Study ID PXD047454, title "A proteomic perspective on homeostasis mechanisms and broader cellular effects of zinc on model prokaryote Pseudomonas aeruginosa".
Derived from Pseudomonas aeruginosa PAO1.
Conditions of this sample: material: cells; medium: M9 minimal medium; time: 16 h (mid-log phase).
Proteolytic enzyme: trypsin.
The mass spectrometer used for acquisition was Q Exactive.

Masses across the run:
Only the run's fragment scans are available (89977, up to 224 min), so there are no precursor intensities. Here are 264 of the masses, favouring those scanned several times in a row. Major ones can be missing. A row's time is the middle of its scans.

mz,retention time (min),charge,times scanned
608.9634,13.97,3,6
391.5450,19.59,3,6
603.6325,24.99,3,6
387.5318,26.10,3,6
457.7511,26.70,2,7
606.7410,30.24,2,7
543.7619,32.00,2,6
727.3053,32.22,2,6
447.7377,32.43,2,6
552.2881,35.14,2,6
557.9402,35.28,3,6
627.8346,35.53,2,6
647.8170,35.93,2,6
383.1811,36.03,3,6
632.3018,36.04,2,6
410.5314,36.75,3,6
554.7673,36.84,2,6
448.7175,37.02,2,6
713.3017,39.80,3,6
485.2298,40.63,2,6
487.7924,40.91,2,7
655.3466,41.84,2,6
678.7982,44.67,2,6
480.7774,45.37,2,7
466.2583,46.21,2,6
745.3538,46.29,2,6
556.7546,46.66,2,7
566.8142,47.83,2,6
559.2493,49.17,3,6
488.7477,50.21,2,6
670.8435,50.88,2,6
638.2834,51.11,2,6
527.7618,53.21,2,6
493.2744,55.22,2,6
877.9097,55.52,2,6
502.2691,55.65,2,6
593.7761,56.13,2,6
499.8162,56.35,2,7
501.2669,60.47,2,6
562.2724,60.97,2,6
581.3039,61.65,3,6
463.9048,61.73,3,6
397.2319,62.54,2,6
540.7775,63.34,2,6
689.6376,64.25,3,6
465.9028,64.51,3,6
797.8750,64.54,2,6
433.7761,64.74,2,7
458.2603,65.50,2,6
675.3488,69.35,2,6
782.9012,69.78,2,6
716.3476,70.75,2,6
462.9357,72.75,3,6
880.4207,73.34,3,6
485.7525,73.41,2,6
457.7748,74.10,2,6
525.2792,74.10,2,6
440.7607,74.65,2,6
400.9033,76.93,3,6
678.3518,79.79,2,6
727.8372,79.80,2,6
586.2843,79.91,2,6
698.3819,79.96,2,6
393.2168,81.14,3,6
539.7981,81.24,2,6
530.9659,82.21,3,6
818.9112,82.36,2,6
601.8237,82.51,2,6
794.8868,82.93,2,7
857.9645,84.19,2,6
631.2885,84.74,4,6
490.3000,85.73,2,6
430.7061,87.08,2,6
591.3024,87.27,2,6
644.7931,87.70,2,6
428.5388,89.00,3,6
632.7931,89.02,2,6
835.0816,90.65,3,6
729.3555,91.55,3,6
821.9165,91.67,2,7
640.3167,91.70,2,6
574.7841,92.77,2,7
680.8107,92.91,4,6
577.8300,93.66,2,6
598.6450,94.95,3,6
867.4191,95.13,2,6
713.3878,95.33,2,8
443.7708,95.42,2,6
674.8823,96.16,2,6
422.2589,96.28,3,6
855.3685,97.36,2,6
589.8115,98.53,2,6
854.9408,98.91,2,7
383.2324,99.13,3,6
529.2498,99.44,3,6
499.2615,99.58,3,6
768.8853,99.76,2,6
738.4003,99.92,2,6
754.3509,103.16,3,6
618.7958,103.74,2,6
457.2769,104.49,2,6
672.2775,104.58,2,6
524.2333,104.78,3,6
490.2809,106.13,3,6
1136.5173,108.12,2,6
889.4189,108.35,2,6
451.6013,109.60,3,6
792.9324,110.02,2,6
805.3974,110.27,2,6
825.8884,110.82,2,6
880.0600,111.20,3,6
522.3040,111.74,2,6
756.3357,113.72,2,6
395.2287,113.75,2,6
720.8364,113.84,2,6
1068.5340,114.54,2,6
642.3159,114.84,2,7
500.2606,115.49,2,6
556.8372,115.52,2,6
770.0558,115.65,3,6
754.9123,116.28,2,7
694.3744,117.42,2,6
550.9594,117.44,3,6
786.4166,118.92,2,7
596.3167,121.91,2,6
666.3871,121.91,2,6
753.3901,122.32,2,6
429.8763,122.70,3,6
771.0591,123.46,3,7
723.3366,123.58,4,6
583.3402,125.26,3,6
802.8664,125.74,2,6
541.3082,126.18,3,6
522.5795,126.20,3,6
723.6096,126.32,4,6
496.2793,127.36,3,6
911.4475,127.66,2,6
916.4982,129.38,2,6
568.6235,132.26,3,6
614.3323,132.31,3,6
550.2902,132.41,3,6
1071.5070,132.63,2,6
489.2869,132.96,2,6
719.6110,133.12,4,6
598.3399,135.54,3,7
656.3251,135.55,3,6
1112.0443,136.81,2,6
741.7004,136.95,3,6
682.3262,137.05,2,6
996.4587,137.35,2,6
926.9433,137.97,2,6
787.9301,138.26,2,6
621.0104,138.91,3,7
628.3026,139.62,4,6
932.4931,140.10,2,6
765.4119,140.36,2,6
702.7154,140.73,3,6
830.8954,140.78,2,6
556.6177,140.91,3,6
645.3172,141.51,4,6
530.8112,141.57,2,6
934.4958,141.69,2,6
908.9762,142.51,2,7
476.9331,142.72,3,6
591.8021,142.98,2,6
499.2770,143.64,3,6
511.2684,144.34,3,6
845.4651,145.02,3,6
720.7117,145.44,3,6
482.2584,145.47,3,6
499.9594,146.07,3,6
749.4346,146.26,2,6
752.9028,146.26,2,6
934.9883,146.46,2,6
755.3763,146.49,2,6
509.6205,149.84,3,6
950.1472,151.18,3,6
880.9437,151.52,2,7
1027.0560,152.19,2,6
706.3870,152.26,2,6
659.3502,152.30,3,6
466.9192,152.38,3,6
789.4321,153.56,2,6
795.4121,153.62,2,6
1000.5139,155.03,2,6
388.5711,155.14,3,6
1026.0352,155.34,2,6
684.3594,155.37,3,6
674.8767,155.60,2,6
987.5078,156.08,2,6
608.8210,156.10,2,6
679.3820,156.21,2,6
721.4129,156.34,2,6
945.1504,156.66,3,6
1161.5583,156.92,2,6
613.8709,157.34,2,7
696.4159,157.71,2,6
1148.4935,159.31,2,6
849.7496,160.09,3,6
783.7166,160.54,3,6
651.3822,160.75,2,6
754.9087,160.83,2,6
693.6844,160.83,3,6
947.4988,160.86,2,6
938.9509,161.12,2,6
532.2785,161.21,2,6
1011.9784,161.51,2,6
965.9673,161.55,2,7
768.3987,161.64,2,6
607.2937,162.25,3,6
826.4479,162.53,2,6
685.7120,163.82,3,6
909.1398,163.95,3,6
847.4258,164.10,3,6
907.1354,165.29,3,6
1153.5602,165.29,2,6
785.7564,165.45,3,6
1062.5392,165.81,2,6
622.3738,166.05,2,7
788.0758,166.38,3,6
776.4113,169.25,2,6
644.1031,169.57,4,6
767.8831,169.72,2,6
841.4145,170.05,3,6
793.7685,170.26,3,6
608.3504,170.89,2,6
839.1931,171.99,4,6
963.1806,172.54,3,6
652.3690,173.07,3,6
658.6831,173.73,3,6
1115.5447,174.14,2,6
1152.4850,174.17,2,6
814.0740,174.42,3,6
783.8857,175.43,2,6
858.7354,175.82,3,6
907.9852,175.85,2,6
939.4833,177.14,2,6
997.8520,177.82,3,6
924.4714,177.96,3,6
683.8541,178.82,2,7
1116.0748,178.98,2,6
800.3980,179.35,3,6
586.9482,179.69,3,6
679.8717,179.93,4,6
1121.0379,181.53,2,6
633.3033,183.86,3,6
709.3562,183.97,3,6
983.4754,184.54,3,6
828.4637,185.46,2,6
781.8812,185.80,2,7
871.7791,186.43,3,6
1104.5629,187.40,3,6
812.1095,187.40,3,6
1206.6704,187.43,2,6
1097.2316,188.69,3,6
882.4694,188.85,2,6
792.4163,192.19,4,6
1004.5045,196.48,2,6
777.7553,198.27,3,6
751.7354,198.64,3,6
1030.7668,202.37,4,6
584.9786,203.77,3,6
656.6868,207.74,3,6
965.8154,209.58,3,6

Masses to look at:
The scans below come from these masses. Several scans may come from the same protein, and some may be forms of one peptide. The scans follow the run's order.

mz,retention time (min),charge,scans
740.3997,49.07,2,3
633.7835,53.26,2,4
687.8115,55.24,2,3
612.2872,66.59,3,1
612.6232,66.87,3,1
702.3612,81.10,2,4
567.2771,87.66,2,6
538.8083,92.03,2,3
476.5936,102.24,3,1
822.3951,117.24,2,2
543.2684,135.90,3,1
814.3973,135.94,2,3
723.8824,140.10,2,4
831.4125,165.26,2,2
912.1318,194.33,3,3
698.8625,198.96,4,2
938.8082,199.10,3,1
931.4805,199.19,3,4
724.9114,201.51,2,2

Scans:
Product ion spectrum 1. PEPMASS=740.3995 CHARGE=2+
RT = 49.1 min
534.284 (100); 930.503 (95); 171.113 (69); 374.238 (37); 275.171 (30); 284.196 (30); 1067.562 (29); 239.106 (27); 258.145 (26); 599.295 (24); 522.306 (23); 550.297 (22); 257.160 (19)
Putative peptide: AVLEHGLSGGGQVQK, probability 0.90
From: Histidine--tRNA ligase (hisS, Q9HXJ5)
Ion assignments: 171.113 (b2+), 257.160 (y2-H2O+), 258.145 (y2-NH3+), 275.171 (y2+), 284.196 (b3+), 374.238 (y3+), 522.306 (a5+), 534.284 (y11++), 550.297 (b5+), 930.503 (y10+), 1067.562 (y11+)

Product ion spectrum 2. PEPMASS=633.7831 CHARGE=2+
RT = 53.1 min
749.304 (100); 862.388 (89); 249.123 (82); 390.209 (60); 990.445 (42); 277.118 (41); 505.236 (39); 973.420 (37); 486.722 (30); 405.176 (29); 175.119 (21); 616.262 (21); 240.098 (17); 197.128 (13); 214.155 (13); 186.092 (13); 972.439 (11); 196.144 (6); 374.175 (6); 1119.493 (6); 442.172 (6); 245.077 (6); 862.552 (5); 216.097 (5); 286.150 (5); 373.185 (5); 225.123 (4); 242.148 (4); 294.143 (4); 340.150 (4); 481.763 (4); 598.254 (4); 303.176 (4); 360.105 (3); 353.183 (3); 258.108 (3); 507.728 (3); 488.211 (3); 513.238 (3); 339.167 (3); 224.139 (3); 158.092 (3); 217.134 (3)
Putative peptide: FEQLDEDSQR, probability 0.99
From: Histidine--tRNA ligase (hisS, Q9HXJ5)
Ion assignments: 158.092 (y1-NH3+), 175.119 (y1+), 214.155 (int QL-CO), 216.097 (int SQ), 240.098 (int EQ-H2O), 242.148 (int QL), 245.077 (int DE), 249.123 (a2+), 258.108 (int EQ), 277.118 (b2+), 286.150 (y2-NH3+), 303.176 (y2+), 360.105 (int DED), 373.185 (y3-NH3+), 390.209 (y3+), 405.176 (b3+), 486.722 (y8-H2O++), 488.211 (y4-NH3+), 505.236 (y4+), 616.262 (b5-NH3+), 749.304 (y6+), 862.388 (y7+), 972.439 (y8-H2O+), 973.420 (y8-NH3+), 990.445 (y8+), 1119.493 (y9+)

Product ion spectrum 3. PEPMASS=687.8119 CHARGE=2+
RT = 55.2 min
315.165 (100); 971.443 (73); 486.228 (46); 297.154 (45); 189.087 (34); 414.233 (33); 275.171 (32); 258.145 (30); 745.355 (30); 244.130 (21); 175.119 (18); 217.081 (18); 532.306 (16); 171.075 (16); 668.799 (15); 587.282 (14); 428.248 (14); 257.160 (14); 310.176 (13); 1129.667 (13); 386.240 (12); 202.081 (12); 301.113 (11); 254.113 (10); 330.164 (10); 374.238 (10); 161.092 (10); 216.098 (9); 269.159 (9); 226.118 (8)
Putative peptide: STTNPESAYNYK, probability 0.90
From: cytochrome-c oxidase (ccoN2, Q9I3G0)
Ion assignments: 161.092 (a2+), 171.075 (b2-H2O+), 189.087 (b2+), 310.176 (y2+), 486.228 (y8++), 587.282 (y4+), 745.355 (y6+), 971.443 (y8+)

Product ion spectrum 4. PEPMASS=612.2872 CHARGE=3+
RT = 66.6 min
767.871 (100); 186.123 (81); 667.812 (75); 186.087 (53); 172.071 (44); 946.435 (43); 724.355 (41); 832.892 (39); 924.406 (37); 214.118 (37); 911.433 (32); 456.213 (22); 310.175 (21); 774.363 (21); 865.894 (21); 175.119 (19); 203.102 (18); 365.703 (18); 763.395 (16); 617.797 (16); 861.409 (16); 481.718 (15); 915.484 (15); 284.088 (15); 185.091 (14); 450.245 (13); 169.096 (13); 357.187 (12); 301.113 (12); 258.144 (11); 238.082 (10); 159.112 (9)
Putative peptide: NGESLTMRPEGTAGC[Carbamidomethyl]VR, probability 0.90
From: Histidine--tRNA ligase (hisS, Q9HXJ5)
Ion assignments: 172.071 (b2+), 175.119 (y1+), 284.088 (b3-NH3+), 301.113 (b3+), 667.812 (y12++), 724.355 (y13++), 767.871 (y14++), 946.435 (y9+)

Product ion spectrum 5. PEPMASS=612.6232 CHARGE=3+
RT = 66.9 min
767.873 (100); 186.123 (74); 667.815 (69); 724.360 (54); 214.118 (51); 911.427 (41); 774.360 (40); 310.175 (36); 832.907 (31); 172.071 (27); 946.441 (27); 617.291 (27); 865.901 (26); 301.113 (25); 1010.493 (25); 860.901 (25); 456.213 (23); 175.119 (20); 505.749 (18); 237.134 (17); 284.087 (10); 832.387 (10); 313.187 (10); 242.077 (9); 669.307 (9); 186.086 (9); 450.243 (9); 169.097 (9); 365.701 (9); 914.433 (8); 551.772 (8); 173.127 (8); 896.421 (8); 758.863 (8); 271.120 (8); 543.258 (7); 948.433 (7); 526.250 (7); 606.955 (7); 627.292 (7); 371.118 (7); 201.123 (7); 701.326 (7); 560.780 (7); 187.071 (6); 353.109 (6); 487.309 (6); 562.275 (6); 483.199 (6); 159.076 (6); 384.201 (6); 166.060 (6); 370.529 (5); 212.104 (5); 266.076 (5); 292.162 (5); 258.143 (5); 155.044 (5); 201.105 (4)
Putative peptide: NGESLTMRPEGTAGC[Carbamidomethyl]VR picked at isotope +1, probability 0.99
From: Histidine--tRNA ligase (hisS, Q9HXJ5)
Ion assignments: 155.044 (b2-NH3+), 159.076 (int GT), 172.071 (b2+), 173.127 (int SL-CO), 175.119 (y1+), 187.071 (int GE), 201.123 (int SL), 284.087 (b3-NH3+), 301.113 (b3+), 371.118 (b4-NH3+), 543.258 (y10-NH3++), 551.772 (y10++), 562.275 (y5+), 617.291 (y11++), 667.815 (y12++), 701.326 (b14++), 724.360 (y13++), 758.863 (y14-H2O++), 767.873 (y14++), 832.387 (y15++), 860.901 (y16++), 946.441 (y9+)

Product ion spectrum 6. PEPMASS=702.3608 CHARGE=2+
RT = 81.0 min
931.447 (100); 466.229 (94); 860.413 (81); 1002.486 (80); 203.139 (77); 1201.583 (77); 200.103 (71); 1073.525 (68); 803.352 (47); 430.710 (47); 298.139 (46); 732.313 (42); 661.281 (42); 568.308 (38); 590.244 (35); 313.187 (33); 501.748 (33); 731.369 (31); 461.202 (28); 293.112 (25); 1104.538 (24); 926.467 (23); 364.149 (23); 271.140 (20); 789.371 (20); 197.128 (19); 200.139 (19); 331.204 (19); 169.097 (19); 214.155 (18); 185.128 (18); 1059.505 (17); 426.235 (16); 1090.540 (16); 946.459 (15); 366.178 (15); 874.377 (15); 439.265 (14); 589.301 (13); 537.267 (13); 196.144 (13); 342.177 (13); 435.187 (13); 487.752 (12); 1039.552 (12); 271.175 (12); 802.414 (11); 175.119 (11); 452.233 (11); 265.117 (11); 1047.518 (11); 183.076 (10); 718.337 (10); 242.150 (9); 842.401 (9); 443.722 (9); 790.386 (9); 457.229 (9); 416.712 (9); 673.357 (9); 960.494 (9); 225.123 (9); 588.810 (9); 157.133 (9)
Putative peptide: AAKPAEYEAAAQIA, probability 0.99
From: cytochrome-c oxidase (ccoN2, Q9I3G0)
Ion assignments: 169.097 (int PA), 185.128 (y2-H2O+), 200.103 (int AQ), 200.139 (int AK), 203.139 (y2+), 214.155 (int QI-CO), 242.150 (int QI), 265.117 (int EY-CO), 271.140 (int AAQ), 271.175 (b3+), 293.112 (int EY), 298.139 (int PAE), 313.187 (y3-H2O+), 342.177 (int AAAQ), 364.149 (int AEY), 426.235 (int KPAE), 430.710 (b8++), 435.187 (int YEAA), 439.265 (b5+), 461.202 (int PAEY), 466.229 (b9++), 501.748 (b10++), 537.267 (b11++), 568.308 (b6+), 590.244 (int PAEYE), 661.281 (int PAEYEA), 673.357 (y7+), 731.369 (b7+), 842.401 (b8-H2O+), 860.413 (b8+), 931.447 (b9+), 1002.486 (b10+), 1073.525 (b11+), 1201.583 (b12+)

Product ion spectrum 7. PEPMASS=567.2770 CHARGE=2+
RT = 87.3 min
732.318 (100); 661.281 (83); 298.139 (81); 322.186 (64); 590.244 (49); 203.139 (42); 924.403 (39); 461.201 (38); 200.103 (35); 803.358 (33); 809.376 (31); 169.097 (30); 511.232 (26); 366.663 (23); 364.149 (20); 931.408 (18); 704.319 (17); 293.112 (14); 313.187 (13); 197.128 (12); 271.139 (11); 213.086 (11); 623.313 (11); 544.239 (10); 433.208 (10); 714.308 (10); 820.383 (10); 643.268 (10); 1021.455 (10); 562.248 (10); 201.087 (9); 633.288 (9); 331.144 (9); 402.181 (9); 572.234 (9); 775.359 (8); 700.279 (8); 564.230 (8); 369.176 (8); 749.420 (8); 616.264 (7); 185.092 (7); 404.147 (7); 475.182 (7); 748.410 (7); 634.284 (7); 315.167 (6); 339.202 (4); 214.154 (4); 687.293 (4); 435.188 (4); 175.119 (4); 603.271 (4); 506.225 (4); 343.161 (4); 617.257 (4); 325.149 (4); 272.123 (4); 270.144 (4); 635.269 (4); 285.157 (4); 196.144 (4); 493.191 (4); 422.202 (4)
Relative to scan 6, the neutral mass is about 270.17 Da lighter. The peaks in common include that scan's y2+. Shifted by that mass: scan 6's b5+ to 169.097 (b2+ here), b6+ to 298.139 (b3+ here), b7+ to 461.201 (b4+ here), b8+ to 590.244 (b5+ here), b9+ to 661.281 (b6+ here).
Putative peptide: PAEYEAAAQIA, probability 0.99
From: cytochrome-c oxidase (ccoN2, Q9I3G0)
Ion assignments: 169.097 (b2+), 200.103 (int AQ), 201.087 (int AE), 203.139 (y2+), 270.144 (a3+), 271.139 (int AAQ), 272.123 (int EAA), 293.112 (int EY), 298.139 (b3+), 313.187 (y3-H2O+), 343.161 (int EAAA), 364.149 (int AEY), 433.208 (a4+), 435.188 (int YEAA), 461.201 (b4+), 493.191 (int AEYE), 562.248 (a5+), 572.234 (b5-H2O+), 590.244 (b5+), 633.288 (a6+), 643.268 (b6-H2O+), 661.281 (b6+), 704.319 (a7+), 714.308 (b7-H2O+), 732.318 (b7+), 775.359 (a8+), 803.358 (b8+), 931.408 (b9+)

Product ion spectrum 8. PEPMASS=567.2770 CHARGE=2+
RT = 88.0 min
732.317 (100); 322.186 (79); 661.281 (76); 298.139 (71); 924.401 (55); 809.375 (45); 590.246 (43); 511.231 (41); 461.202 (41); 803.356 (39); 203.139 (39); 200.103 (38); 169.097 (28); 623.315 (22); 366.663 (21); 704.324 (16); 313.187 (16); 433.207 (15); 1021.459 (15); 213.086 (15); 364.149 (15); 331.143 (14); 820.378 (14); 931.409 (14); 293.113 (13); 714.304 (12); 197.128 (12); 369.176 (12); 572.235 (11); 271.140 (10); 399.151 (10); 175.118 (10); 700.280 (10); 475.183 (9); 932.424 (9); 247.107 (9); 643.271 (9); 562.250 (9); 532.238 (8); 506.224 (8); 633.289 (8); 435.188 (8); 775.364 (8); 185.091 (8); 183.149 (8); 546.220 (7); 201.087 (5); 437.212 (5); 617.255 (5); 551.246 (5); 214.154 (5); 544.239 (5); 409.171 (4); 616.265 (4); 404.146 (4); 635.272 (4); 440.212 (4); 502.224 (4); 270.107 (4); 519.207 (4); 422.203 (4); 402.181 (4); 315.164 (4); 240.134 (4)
The same precursor as scan 7. The peaks in common include scan 7's b3+, b4+, b5+, b6+, b7+, b8+, b9+ and y2+.
Putative peptide: PAEYEAAAQIA, probability 0.99
From: cytochrome-c oxidase (ccoN2, Q9I3G0)
Ion assignments: 169.097 (b2+), 200.103 (int AQ), 201.087 (int AE), 203.139 (y2+), 271.140 (int AAQ), 293.113 (int EY), 298.139 (b3+), 313.187 (y3-H2O+), 364.149 (int AEY), 433.207 (a4+), 435.188 (int YEAA), 461.202 (b4+), 562.250 (a5+), 572.235 (b5-H2O+), 590.246 (b5+), 633.289 (a6+), 643.271 (b6-H2O+), 661.281 (b6+), 704.324 (a7+), 714.304 (b7-H2O+), 732.317 (b7+), 775.364 (a8+), 803.356 (b8+), 931.409 (b9+)

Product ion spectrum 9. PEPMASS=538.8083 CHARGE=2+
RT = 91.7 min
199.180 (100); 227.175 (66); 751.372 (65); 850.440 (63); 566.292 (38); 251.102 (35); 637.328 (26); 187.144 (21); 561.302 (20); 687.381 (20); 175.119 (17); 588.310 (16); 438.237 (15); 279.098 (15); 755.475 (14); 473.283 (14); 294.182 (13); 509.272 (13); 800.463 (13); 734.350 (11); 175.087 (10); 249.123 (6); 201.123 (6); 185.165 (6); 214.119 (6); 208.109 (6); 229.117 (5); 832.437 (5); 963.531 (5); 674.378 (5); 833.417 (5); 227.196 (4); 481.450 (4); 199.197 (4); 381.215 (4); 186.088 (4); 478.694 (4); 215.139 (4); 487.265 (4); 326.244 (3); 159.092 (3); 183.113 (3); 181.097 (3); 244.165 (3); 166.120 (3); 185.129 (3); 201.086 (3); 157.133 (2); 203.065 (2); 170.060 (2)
Putative peptide: LLVNAGAGSFK, probability 0.99
From: Histidine--tRNA ligase (hisS, Q9HXJ5)
Ion assignments: 186.088 (int NA), 199.180 (a2+), 214.119 (int VN), 227.175 (b2+), 294.182 (y2+), 326.244 (b3+), 381.215 (y3+), 438.237 (y4+), 509.272 (y5+), 566.292 (y6+), 637.328 (y7+), 734.350 (y8-NH3+), 751.372 (y8+), 832.437 (y9-H2O+), 833.417 (y9-NH3+), 850.440 (y9+), 963.531 (y10+)
Probable co-eluting peptide: DYLVDGQLR, charge 2, m/z 539.78; its peaks: 175.119 (y1+), 279.098 (b2+), 473.283 (y4+), 588.310 (y5+), 687.381 (y6+), 800.463 (y7+)

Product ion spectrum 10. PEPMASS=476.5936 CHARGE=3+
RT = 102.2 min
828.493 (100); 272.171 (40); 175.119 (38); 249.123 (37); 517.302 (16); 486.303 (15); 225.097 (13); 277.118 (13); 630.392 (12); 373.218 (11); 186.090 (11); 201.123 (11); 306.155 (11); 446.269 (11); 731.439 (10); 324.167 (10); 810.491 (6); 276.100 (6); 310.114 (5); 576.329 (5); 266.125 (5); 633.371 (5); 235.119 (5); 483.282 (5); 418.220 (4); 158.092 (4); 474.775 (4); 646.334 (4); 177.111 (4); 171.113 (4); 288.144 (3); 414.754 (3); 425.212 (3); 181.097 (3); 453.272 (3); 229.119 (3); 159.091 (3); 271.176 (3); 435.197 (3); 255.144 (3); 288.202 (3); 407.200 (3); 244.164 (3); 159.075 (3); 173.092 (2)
Putative peptide: FEVSHPTLAGTLR, probability 0.99
From: Chromosome partitioning protein ParA (PA2805, Q9I038)
Ion assignments: 158.092 (y1-NH3+), 159.075 (int GT), 175.119 (y1+), 201.123 (int EV-CO), 225.097 (int SH), 229.119 (int EV), 235.119 (int HP), 249.123 (a2+), 271.176 (y2-NH3+), 277.118 (b2+), 288.202 (y2+), 306.155 (int VSH-H2O), 324.167 (int VSH), 414.754 (y8++), 446.269 (y4+), 483.282 (y9++), 517.302 (y5+), 576.329 (y11++), 630.392 (y6+), 731.439 (y7+), 810.491 (y8-H2O+), 828.493 (y8+)

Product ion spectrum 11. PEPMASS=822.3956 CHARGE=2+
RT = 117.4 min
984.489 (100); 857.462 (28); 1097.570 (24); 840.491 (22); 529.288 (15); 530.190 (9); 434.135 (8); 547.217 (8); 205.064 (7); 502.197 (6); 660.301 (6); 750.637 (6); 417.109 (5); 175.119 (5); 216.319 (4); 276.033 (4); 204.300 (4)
Putative peptide: GM[Oxidation]NDILPEQTPAWR, probability 0.90
From: Histidine--tRNA ligase (hisS, Q9HXJ5)
Ion assignments: 175.119 (y1+), 205.064 (b2+), 417.109 (b4-NH3+), 434.135 (b4+), 529.288 (y4+), 530.190 (b5-NH3+), 547.217 (b5+), 660.301 (b6+), 984.489 (y8+), 1097.570 (y9+)

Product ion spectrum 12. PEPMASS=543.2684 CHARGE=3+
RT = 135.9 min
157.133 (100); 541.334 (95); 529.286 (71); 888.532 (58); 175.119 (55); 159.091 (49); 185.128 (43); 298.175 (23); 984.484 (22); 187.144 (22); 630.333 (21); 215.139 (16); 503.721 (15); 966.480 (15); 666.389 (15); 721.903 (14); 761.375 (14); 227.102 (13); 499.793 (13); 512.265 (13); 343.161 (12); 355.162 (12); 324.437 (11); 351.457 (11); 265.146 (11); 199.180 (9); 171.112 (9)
Relative to scan 11, the neutral mass is about 15.99 Da lighter. Recurring here: scan 11's y1+, y4+ and y8+.
Putative peptide: GMNDILPEQTPAWR, probability 0.90
From: Histidine--tRNA ligase (hisS, Q9HXJ5)
Ion assignments: 159.091 (imm. W), 175.119 (y1+), 265.146 (y4++), 343.161 (int NDI), 355.162 (int PEQ), 529.286 (y4+), 630.333 (y5+), 966.480 (y8-H2O+), 984.484 (y8+)

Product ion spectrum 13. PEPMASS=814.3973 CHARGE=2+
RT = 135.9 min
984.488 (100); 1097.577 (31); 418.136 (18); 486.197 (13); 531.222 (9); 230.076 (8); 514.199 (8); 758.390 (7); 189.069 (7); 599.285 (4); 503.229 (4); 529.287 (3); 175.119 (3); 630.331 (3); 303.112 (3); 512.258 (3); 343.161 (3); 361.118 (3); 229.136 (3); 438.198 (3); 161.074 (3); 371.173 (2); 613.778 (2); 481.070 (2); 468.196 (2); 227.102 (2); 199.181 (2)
Same neutral mass as scan 12, in a different charge state and at about the same time. Shared peaks include that scan's y1+, y4+, y5+ and y8+.
Putative peptide: GMNDILPEQTPAWR, probability 0.99
From: Histidine--tRNA ligase (hisS, Q9HXJ5)
Ion assignments: 161.074 (a2+), 175.119 (y1+), 189.069 (b2+), 227.102 (int PE), 230.076 (int ND), 303.112 (b3+), 343.161 (int NDI), 361.118 (int MND), 418.136 (b4+), 503.229 (a5+), 512.258 (y4-NH3+), 514.199 (b5-NH3+), 529.287 (y4+), 531.222 (b5+), 630.331 (y5+), 758.390 (y6+), 984.488 (y8+), 1097.577 (y9+)

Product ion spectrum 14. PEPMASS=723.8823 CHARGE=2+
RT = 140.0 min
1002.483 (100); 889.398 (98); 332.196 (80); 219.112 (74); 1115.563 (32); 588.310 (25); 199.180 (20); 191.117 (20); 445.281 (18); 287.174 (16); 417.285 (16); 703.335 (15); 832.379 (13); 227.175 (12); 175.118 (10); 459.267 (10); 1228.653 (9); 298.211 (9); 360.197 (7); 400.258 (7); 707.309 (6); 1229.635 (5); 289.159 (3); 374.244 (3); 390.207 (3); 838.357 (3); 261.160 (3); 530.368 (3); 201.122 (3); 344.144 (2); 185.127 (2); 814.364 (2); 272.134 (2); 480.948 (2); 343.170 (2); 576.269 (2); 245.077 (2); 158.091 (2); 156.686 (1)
Putative peptide: FALILGEDEVANR, probability 0.99
From: Histidine--tRNA ligase (hisS, Q9HXJ5)
Ion assignments: 158.091 (y1-NH3+), 175.118 (y1+), 185.127 (int AL), 191.117 (a2+), 199.180 (int LI-CO), 219.112 (b2+), 227.175 (int LI), 245.077 (int ED), 272.134 (y2-NH3+), 289.159 (y2+), 298.211 (int ALI), 332.196 (b3+), 343.170 (y3-NH3+), 344.144 (int DEV), 360.197 (y3+), 417.285 (a4+), 445.281 (b4+), 459.267 (y4+), 588.310 (y5+), 703.335 (y6+), 814.364 (y7-H2O+), 832.379 (y7+), 889.398 (y8+), 1002.483 (y9+), 1115.563 (y10+), 1228.653 (y11+)

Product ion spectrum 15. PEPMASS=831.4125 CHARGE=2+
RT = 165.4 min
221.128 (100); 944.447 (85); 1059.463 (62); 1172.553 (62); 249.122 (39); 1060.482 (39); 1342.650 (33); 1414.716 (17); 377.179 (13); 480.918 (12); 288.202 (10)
Putative peptide: TFAGLLDGYGYSEIR, probability 0.99
From: Histidine--tRNA ligase (hisS, Q9HXJ5)
Ion assignments: 221.128 (a2+), 249.122 (b2+), 288.202 (y2+), 377.179 (b4+), 944.447 (y8+), 1059.463 (y9+), 1172.553 (y10+), 1342.650 (y12+)

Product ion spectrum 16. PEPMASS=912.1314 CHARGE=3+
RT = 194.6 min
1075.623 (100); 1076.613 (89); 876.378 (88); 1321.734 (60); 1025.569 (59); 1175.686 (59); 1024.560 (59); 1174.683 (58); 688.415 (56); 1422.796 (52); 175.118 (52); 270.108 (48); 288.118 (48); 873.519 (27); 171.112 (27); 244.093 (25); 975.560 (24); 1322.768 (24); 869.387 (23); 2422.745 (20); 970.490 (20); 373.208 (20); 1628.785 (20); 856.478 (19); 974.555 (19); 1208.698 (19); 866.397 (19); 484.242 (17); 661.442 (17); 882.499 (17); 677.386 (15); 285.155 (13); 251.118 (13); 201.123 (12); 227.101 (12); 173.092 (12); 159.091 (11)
Putative peptide: AVNEDGTLTYSFVEALAAGHPGFIVR, probability 0.90
From: cytochrome-c oxidase (ccoN2, Q9I3G0)
Ion assignments: 171.112 (b2+), 175.118 (y1+), 285.155 (b3+), 688.415 (y6+), 882.499 (y8+), 1024.560 (y10+), 1025.569 (y10+ 13C), 1208.698 (y12+)

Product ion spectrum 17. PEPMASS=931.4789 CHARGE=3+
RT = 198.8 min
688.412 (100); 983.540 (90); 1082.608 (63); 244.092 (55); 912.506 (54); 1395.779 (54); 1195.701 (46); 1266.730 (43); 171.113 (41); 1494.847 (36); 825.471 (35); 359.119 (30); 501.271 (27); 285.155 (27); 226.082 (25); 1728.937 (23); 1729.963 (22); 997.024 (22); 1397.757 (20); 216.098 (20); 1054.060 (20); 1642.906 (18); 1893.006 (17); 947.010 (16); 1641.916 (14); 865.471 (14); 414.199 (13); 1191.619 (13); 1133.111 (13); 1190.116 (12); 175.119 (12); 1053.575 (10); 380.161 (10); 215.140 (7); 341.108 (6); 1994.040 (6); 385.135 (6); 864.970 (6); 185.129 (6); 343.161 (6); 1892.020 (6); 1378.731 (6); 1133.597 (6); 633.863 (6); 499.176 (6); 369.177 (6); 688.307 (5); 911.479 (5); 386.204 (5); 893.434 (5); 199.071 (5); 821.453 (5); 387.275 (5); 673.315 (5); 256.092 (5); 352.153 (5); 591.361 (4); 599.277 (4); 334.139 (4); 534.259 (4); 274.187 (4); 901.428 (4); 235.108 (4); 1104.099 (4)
Putative peptide: AVNEDGTLTYSFVEALVASHPGFIVR, probability 0.99
From: a variant or close relative of cytochrome-c oxidase (ccoN2, Q9I3G0)
Ion assignments: 171.113 (b2+), 175.119 (y1+), 185.129 (int AL), 215.140 (int TL), 216.098 (int NE-CO), 226.082 (int NE-H2O), 235.108 (int SF), 244.092 (int NE), 274.187 (y2+), 285.155 (b3+), 334.139 (int TYS-H2O), 341.108 (int NED-H2O), 343.161 (int VNE), 352.153 (int TYS), 359.119 (int NED), 386.204 (a4+), 387.275 (y3+), 414.199 (b4+), 591.361 (y5+), 633.863 (y12++), 688.412 (y6+), 821.453 (y15++), 825.471 (y7+), 864.970 (y16++), 901.428 (b9+), 912.506 (y8+), 983.540 (y9+), 997.024 (y18++), 1053.575 (y19++), 1082.608 (y10+), 1104.099 (y20++), 1190.116 (y22++), 1195.701 (y11+), 1266.730 (y12+), 1378.731 (y13-NH3+), 1395.779 (y13+), 1494.847 (y14+), 1641.916 (y15+), 1642.906 (y15+ 13C), 1728.937 (y16+), 1892.020 (y17+)

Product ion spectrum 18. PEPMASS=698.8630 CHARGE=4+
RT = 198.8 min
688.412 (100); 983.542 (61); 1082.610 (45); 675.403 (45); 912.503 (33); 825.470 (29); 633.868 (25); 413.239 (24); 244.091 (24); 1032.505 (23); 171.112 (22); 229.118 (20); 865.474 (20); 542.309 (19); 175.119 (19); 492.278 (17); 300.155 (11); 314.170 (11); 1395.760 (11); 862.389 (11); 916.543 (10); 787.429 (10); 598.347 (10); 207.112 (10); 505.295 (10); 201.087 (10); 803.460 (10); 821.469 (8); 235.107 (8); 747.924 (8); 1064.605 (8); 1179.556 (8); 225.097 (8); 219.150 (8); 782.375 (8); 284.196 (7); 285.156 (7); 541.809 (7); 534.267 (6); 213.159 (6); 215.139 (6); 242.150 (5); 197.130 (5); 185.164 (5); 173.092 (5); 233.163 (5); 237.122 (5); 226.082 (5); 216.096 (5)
The same neutral mass as scan 17, in a different charge state and at about the same time. Recurring here: that scan's y1+, y6+, y7+, y8+, y9+, y10+, y12++ and y13+.
Putative peptide: AVNEDGTLTYSFVEALVASHPGFIVR, probability 0.99
From: a variant or close relative of cytochrome-c oxidase (ccoN2, Q9I3G0)
Ion assignments: 171.112 (b2+), 173.092 (int EA-CO), 175.119 (y1+), 185.164 (int LV-CO), 197.130 (int TL-H2O), 201.087 (int EA), 207.112 (int SF-CO), 213.159 (int LV), 215.139 (int TL), 216.096 (int NE-CO), 225.097 (int SH), 226.082 (int NE-H2O), 229.118 (int VE), 235.107 (int SF), 244.091 (int NE), 284.196 (int ALV), 285.156 (b3+), 300.155 (int VEA), 314.170 (int EAL), 413.239 (y7++), 492.278 (y9++), 541.809 (y10++), 598.347 (y11++), 633.868 (y12++), 688.412 (y6+), 747.924 (y14++), 782.375 (b8-H2O+), 825.470 (y7+), 912.503 (y8+), 983.542 (y9+), 1064.605 (y10-H2O+), 1082.610 (y10+), 1395.760 (y13+)

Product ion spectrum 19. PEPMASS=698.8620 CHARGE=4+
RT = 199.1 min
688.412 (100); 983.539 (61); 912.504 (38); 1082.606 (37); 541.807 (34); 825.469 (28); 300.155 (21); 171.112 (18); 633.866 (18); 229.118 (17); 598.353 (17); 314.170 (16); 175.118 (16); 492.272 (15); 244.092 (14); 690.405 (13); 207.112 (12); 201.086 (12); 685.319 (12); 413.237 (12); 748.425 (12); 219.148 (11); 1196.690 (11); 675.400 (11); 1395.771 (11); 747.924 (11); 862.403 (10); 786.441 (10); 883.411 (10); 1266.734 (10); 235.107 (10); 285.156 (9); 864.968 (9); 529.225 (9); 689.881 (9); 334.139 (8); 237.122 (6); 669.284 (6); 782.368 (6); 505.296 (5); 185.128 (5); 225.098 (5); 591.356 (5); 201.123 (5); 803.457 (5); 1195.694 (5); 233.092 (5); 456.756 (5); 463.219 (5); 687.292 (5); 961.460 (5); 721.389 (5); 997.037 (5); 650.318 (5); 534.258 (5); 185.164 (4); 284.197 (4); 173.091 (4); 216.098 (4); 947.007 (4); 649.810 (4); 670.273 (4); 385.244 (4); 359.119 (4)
Same precursor as scan 18 and at about the same time. The peaks in common include that scan's y9+, y9++, y10+, y10++, y11++, y12++, y13+ and y14++.
Putative peptide: AVNEDGTLTYSFVEALVASHPGFIVR, probability 0.99
From: a variant or close relative of cytochrome-c oxidase (ccoN2, Q9I3G0)
Ion assignments: 171.112 (b2+), 173.091 (int EA-CO), 175.118 (y1+), 185.128 (int AL), 201.086 (int EA), 201.123 (int VE-CO), 207.112 (int SF-CO), 216.098 (int NE-CO), 225.098 (int SH), 229.118 (int VE), 235.107 (int SF), 244.092 (int NE), 284.197 (int ALV), 285.156 (b3+), 300.155 (int VEA), 314.170 (int EAL), 359.119 (int NED), 413.237 (y7++), 456.756 (y8++), 463.219 (int SFVE), 492.272 (y9++), 529.225 (b5+), 541.807 (y10++), 591.356 (y5+), 598.353 (y11++), 633.866 (y12++), 669.284 (b7-H2O+), 670.273 (b7-NH3+), 687.292 (b7+), 688.412 (y6+), 689.881 (y13-NH3++), 747.924 (y14++), 748.425 (y14++ 13C), 782.368 (b8-H2O+), 825.469 (y7+), 864.968 (y16++), 883.411 (b9-H2O+), 912.504 (y8+), 983.539 (y9+), 997.037 (y18++), 1082.606 (y10+), 1195.694 (y11+), 1266.734 (y12+), 1395.771 (y13+)

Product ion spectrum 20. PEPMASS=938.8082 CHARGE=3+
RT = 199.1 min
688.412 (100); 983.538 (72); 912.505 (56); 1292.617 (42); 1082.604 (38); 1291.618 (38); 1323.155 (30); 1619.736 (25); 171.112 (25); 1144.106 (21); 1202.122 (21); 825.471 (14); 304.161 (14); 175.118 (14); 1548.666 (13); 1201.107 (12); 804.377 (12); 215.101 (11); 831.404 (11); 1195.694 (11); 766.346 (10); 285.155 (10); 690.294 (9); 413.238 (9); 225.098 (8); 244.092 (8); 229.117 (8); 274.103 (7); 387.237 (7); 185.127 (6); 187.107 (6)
Putative peptide: AVNEDGTLTYSFVEALVASHPGFIVR, carrying a sodium ion in place of a proton (+21.982 Da) at an undetermined site, probability 0.40
From: a variant or close relative of cytochrome-c oxidase (ccoN2, Q9I3G0), if the peptide is right
Ion assignments: 171.112 (b2+), 175.118 (y1+), 185.127 (int AL), 225.098 (int SH), 229.117 (int VE), 244.092 (int NE), 285.155 (b3+), 413.238 (y7++), 688.412 (y6+), 825.471 (y7+), 912.505 (y8+), 983.538 (y9+), 1082.604 (y10+), 1195.694 (y11+), 1201.107 (y22++), 1548.666 (b14+)

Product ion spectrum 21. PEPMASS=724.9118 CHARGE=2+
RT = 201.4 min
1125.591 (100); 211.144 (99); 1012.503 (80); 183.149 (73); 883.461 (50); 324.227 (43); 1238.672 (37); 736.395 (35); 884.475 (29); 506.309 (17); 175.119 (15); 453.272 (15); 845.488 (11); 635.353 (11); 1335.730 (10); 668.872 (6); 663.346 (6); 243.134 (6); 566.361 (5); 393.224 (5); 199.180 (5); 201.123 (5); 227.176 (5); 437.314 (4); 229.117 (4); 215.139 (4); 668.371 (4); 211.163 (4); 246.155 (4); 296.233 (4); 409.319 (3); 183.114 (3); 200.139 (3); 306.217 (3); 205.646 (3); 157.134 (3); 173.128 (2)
Putative peptide: LPILEFTELFAR, probability 0.99
From: Histidine--tRNA ligase (hisS, Q9HXJ5)
Ion assignments: 175.119 (y1+), 183.149 (a2+), 199.180 (int IL-CO), 211.144 (b2+), 215.139 (int LE-CO), 227.176 (int IL), 243.134 (int LE), 246.155 (y2+), 296.233 (a3+), 306.217 (b3-H2O+), 324.227 (b3+), 393.224 (y3+), 409.319 (a4+), 437.314 (b4+), 453.272 (int PILE), 506.309 (y4+), 566.361 (b5+), 635.353 (y5+), 668.371 (y11++), 668.872 (y11++ 13C), 736.395 (y6+), 883.461 (y7+), 1012.503 (y8+), 1125.591 (y9+), 1238.672 (y10+), 1335.730 (y11+)

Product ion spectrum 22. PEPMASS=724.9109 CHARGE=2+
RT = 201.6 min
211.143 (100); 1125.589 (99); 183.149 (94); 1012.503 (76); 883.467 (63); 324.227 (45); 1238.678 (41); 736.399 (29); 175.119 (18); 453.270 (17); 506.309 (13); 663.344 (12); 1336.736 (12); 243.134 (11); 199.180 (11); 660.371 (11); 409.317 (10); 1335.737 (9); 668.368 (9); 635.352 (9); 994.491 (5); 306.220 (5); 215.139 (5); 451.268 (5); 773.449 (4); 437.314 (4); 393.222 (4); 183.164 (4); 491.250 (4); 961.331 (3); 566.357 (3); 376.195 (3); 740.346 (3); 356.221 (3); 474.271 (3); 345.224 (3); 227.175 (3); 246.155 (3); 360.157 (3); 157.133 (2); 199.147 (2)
The same precursor as scan 21 and at about the same time. Shared peaks include that scan's y5+, y6+, y7+, y8+, y9+, y10+, y11+ and y11++.
Putative peptide: LPILEFTELFAR, probability 0.99
From: Histidine--tRNA ligase (hisS, Q9HXJ5)
Ion assignments: 175.119 (y1+), 183.149 (a2+), 199.180 (int IL-CO), 211.143 (b2+), 215.139 (int LE-CO), 227.175 (int IL), 243.134 (int LE), 246.155 (y2+), 306.220 (b3-H2O+), 324.227 (b3+), 356.221 (int ILE), 376.195 (y3-NH3+), 393.222 (y3+), 409.317 (a4+), 437.314 (b4+), 453.270 (int PILE), 491.250 (int LEFT), 506.309 (y4+), 566.357 (b5+), 635.352 (y5+), 668.368 (y11++), 736.399 (y6+), 883.467 (y7+), 994.491 (y8-H2O+), 1012.503 (y8+), 1125.589 (y9+), 1238.678 (y10+), 1335.737 (y11+), 1336.736 (y11+ 13C)

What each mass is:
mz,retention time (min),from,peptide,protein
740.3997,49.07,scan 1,AVLEHGLSGGGQVQK,hisS
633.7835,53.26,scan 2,FEQLDEDSQR,hisS
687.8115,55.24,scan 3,STTNPESAYNYK,ccoN2
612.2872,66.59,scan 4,NGESLTMRPEGTAGC[Carbamidomethyl]VR,hisS
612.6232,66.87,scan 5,NGESLTMRPEGTAGC[Carbamidomethyl]VR picked at isotope +1,hisS
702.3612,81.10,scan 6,AAKPAEYEAAAQIA,ccoN2
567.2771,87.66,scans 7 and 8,PAEYEAAAQIA,ccoN2
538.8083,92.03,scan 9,LLVNAGAGSFK,hisS
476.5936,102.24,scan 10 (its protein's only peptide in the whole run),FEVSHPTLAGTLR,Chromosome partitioning protein ParA (Q9I038) (rests on one peptide)
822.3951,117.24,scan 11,GM[Oxidation]NDILPEQTPAWR,hisS
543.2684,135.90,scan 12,GMNDILPEQTPAWR,hisS
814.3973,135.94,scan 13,GMNDILPEQTPAWR,hisS
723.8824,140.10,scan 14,FALILGEDEVANR,hisS
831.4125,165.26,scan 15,TFAGLLDGYGYSEIR,hisS
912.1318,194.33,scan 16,AVNEDGTLTYSFVEALAAGHPGFIVR,ccoN2
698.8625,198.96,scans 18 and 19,AVNEDGTLTYSFVEALVASHPGFIVR,a variant or close relative of ccoN2
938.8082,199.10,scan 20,"AVNEDGTLTYSFVEALVASHPGFIVR, carrying a sodium ion in place of a proton (+21.982 Da) at an undetermined site (only a guess)","a variant or close relative of ccoN2, if the peptide is right"
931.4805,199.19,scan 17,AVNEDGTLTYSFVEALVASHPGFIVR,a variant or close relative of ccoN2
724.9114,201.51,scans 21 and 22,LPILEFTELFAR,hisS

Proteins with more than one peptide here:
- Scans 1, 2, 4, 5, 9, 11, 12, 13, 14, 15, 21 and 22: 8 peptides of Histidine--tRNA ligase (hisS, Q9HXJ5). These scans cover residues 10-23, 28-54, 74-105, 190-199, 362-372 and 385-397 of its 429 residues.
- Scans 3, 6, 7, 8, 16, 17, 18 and 19: 5 peptides of cytochrome-c oxidase (ccoN2, Q9I3G0) or of its close relatives. Scan 20 may belong here too.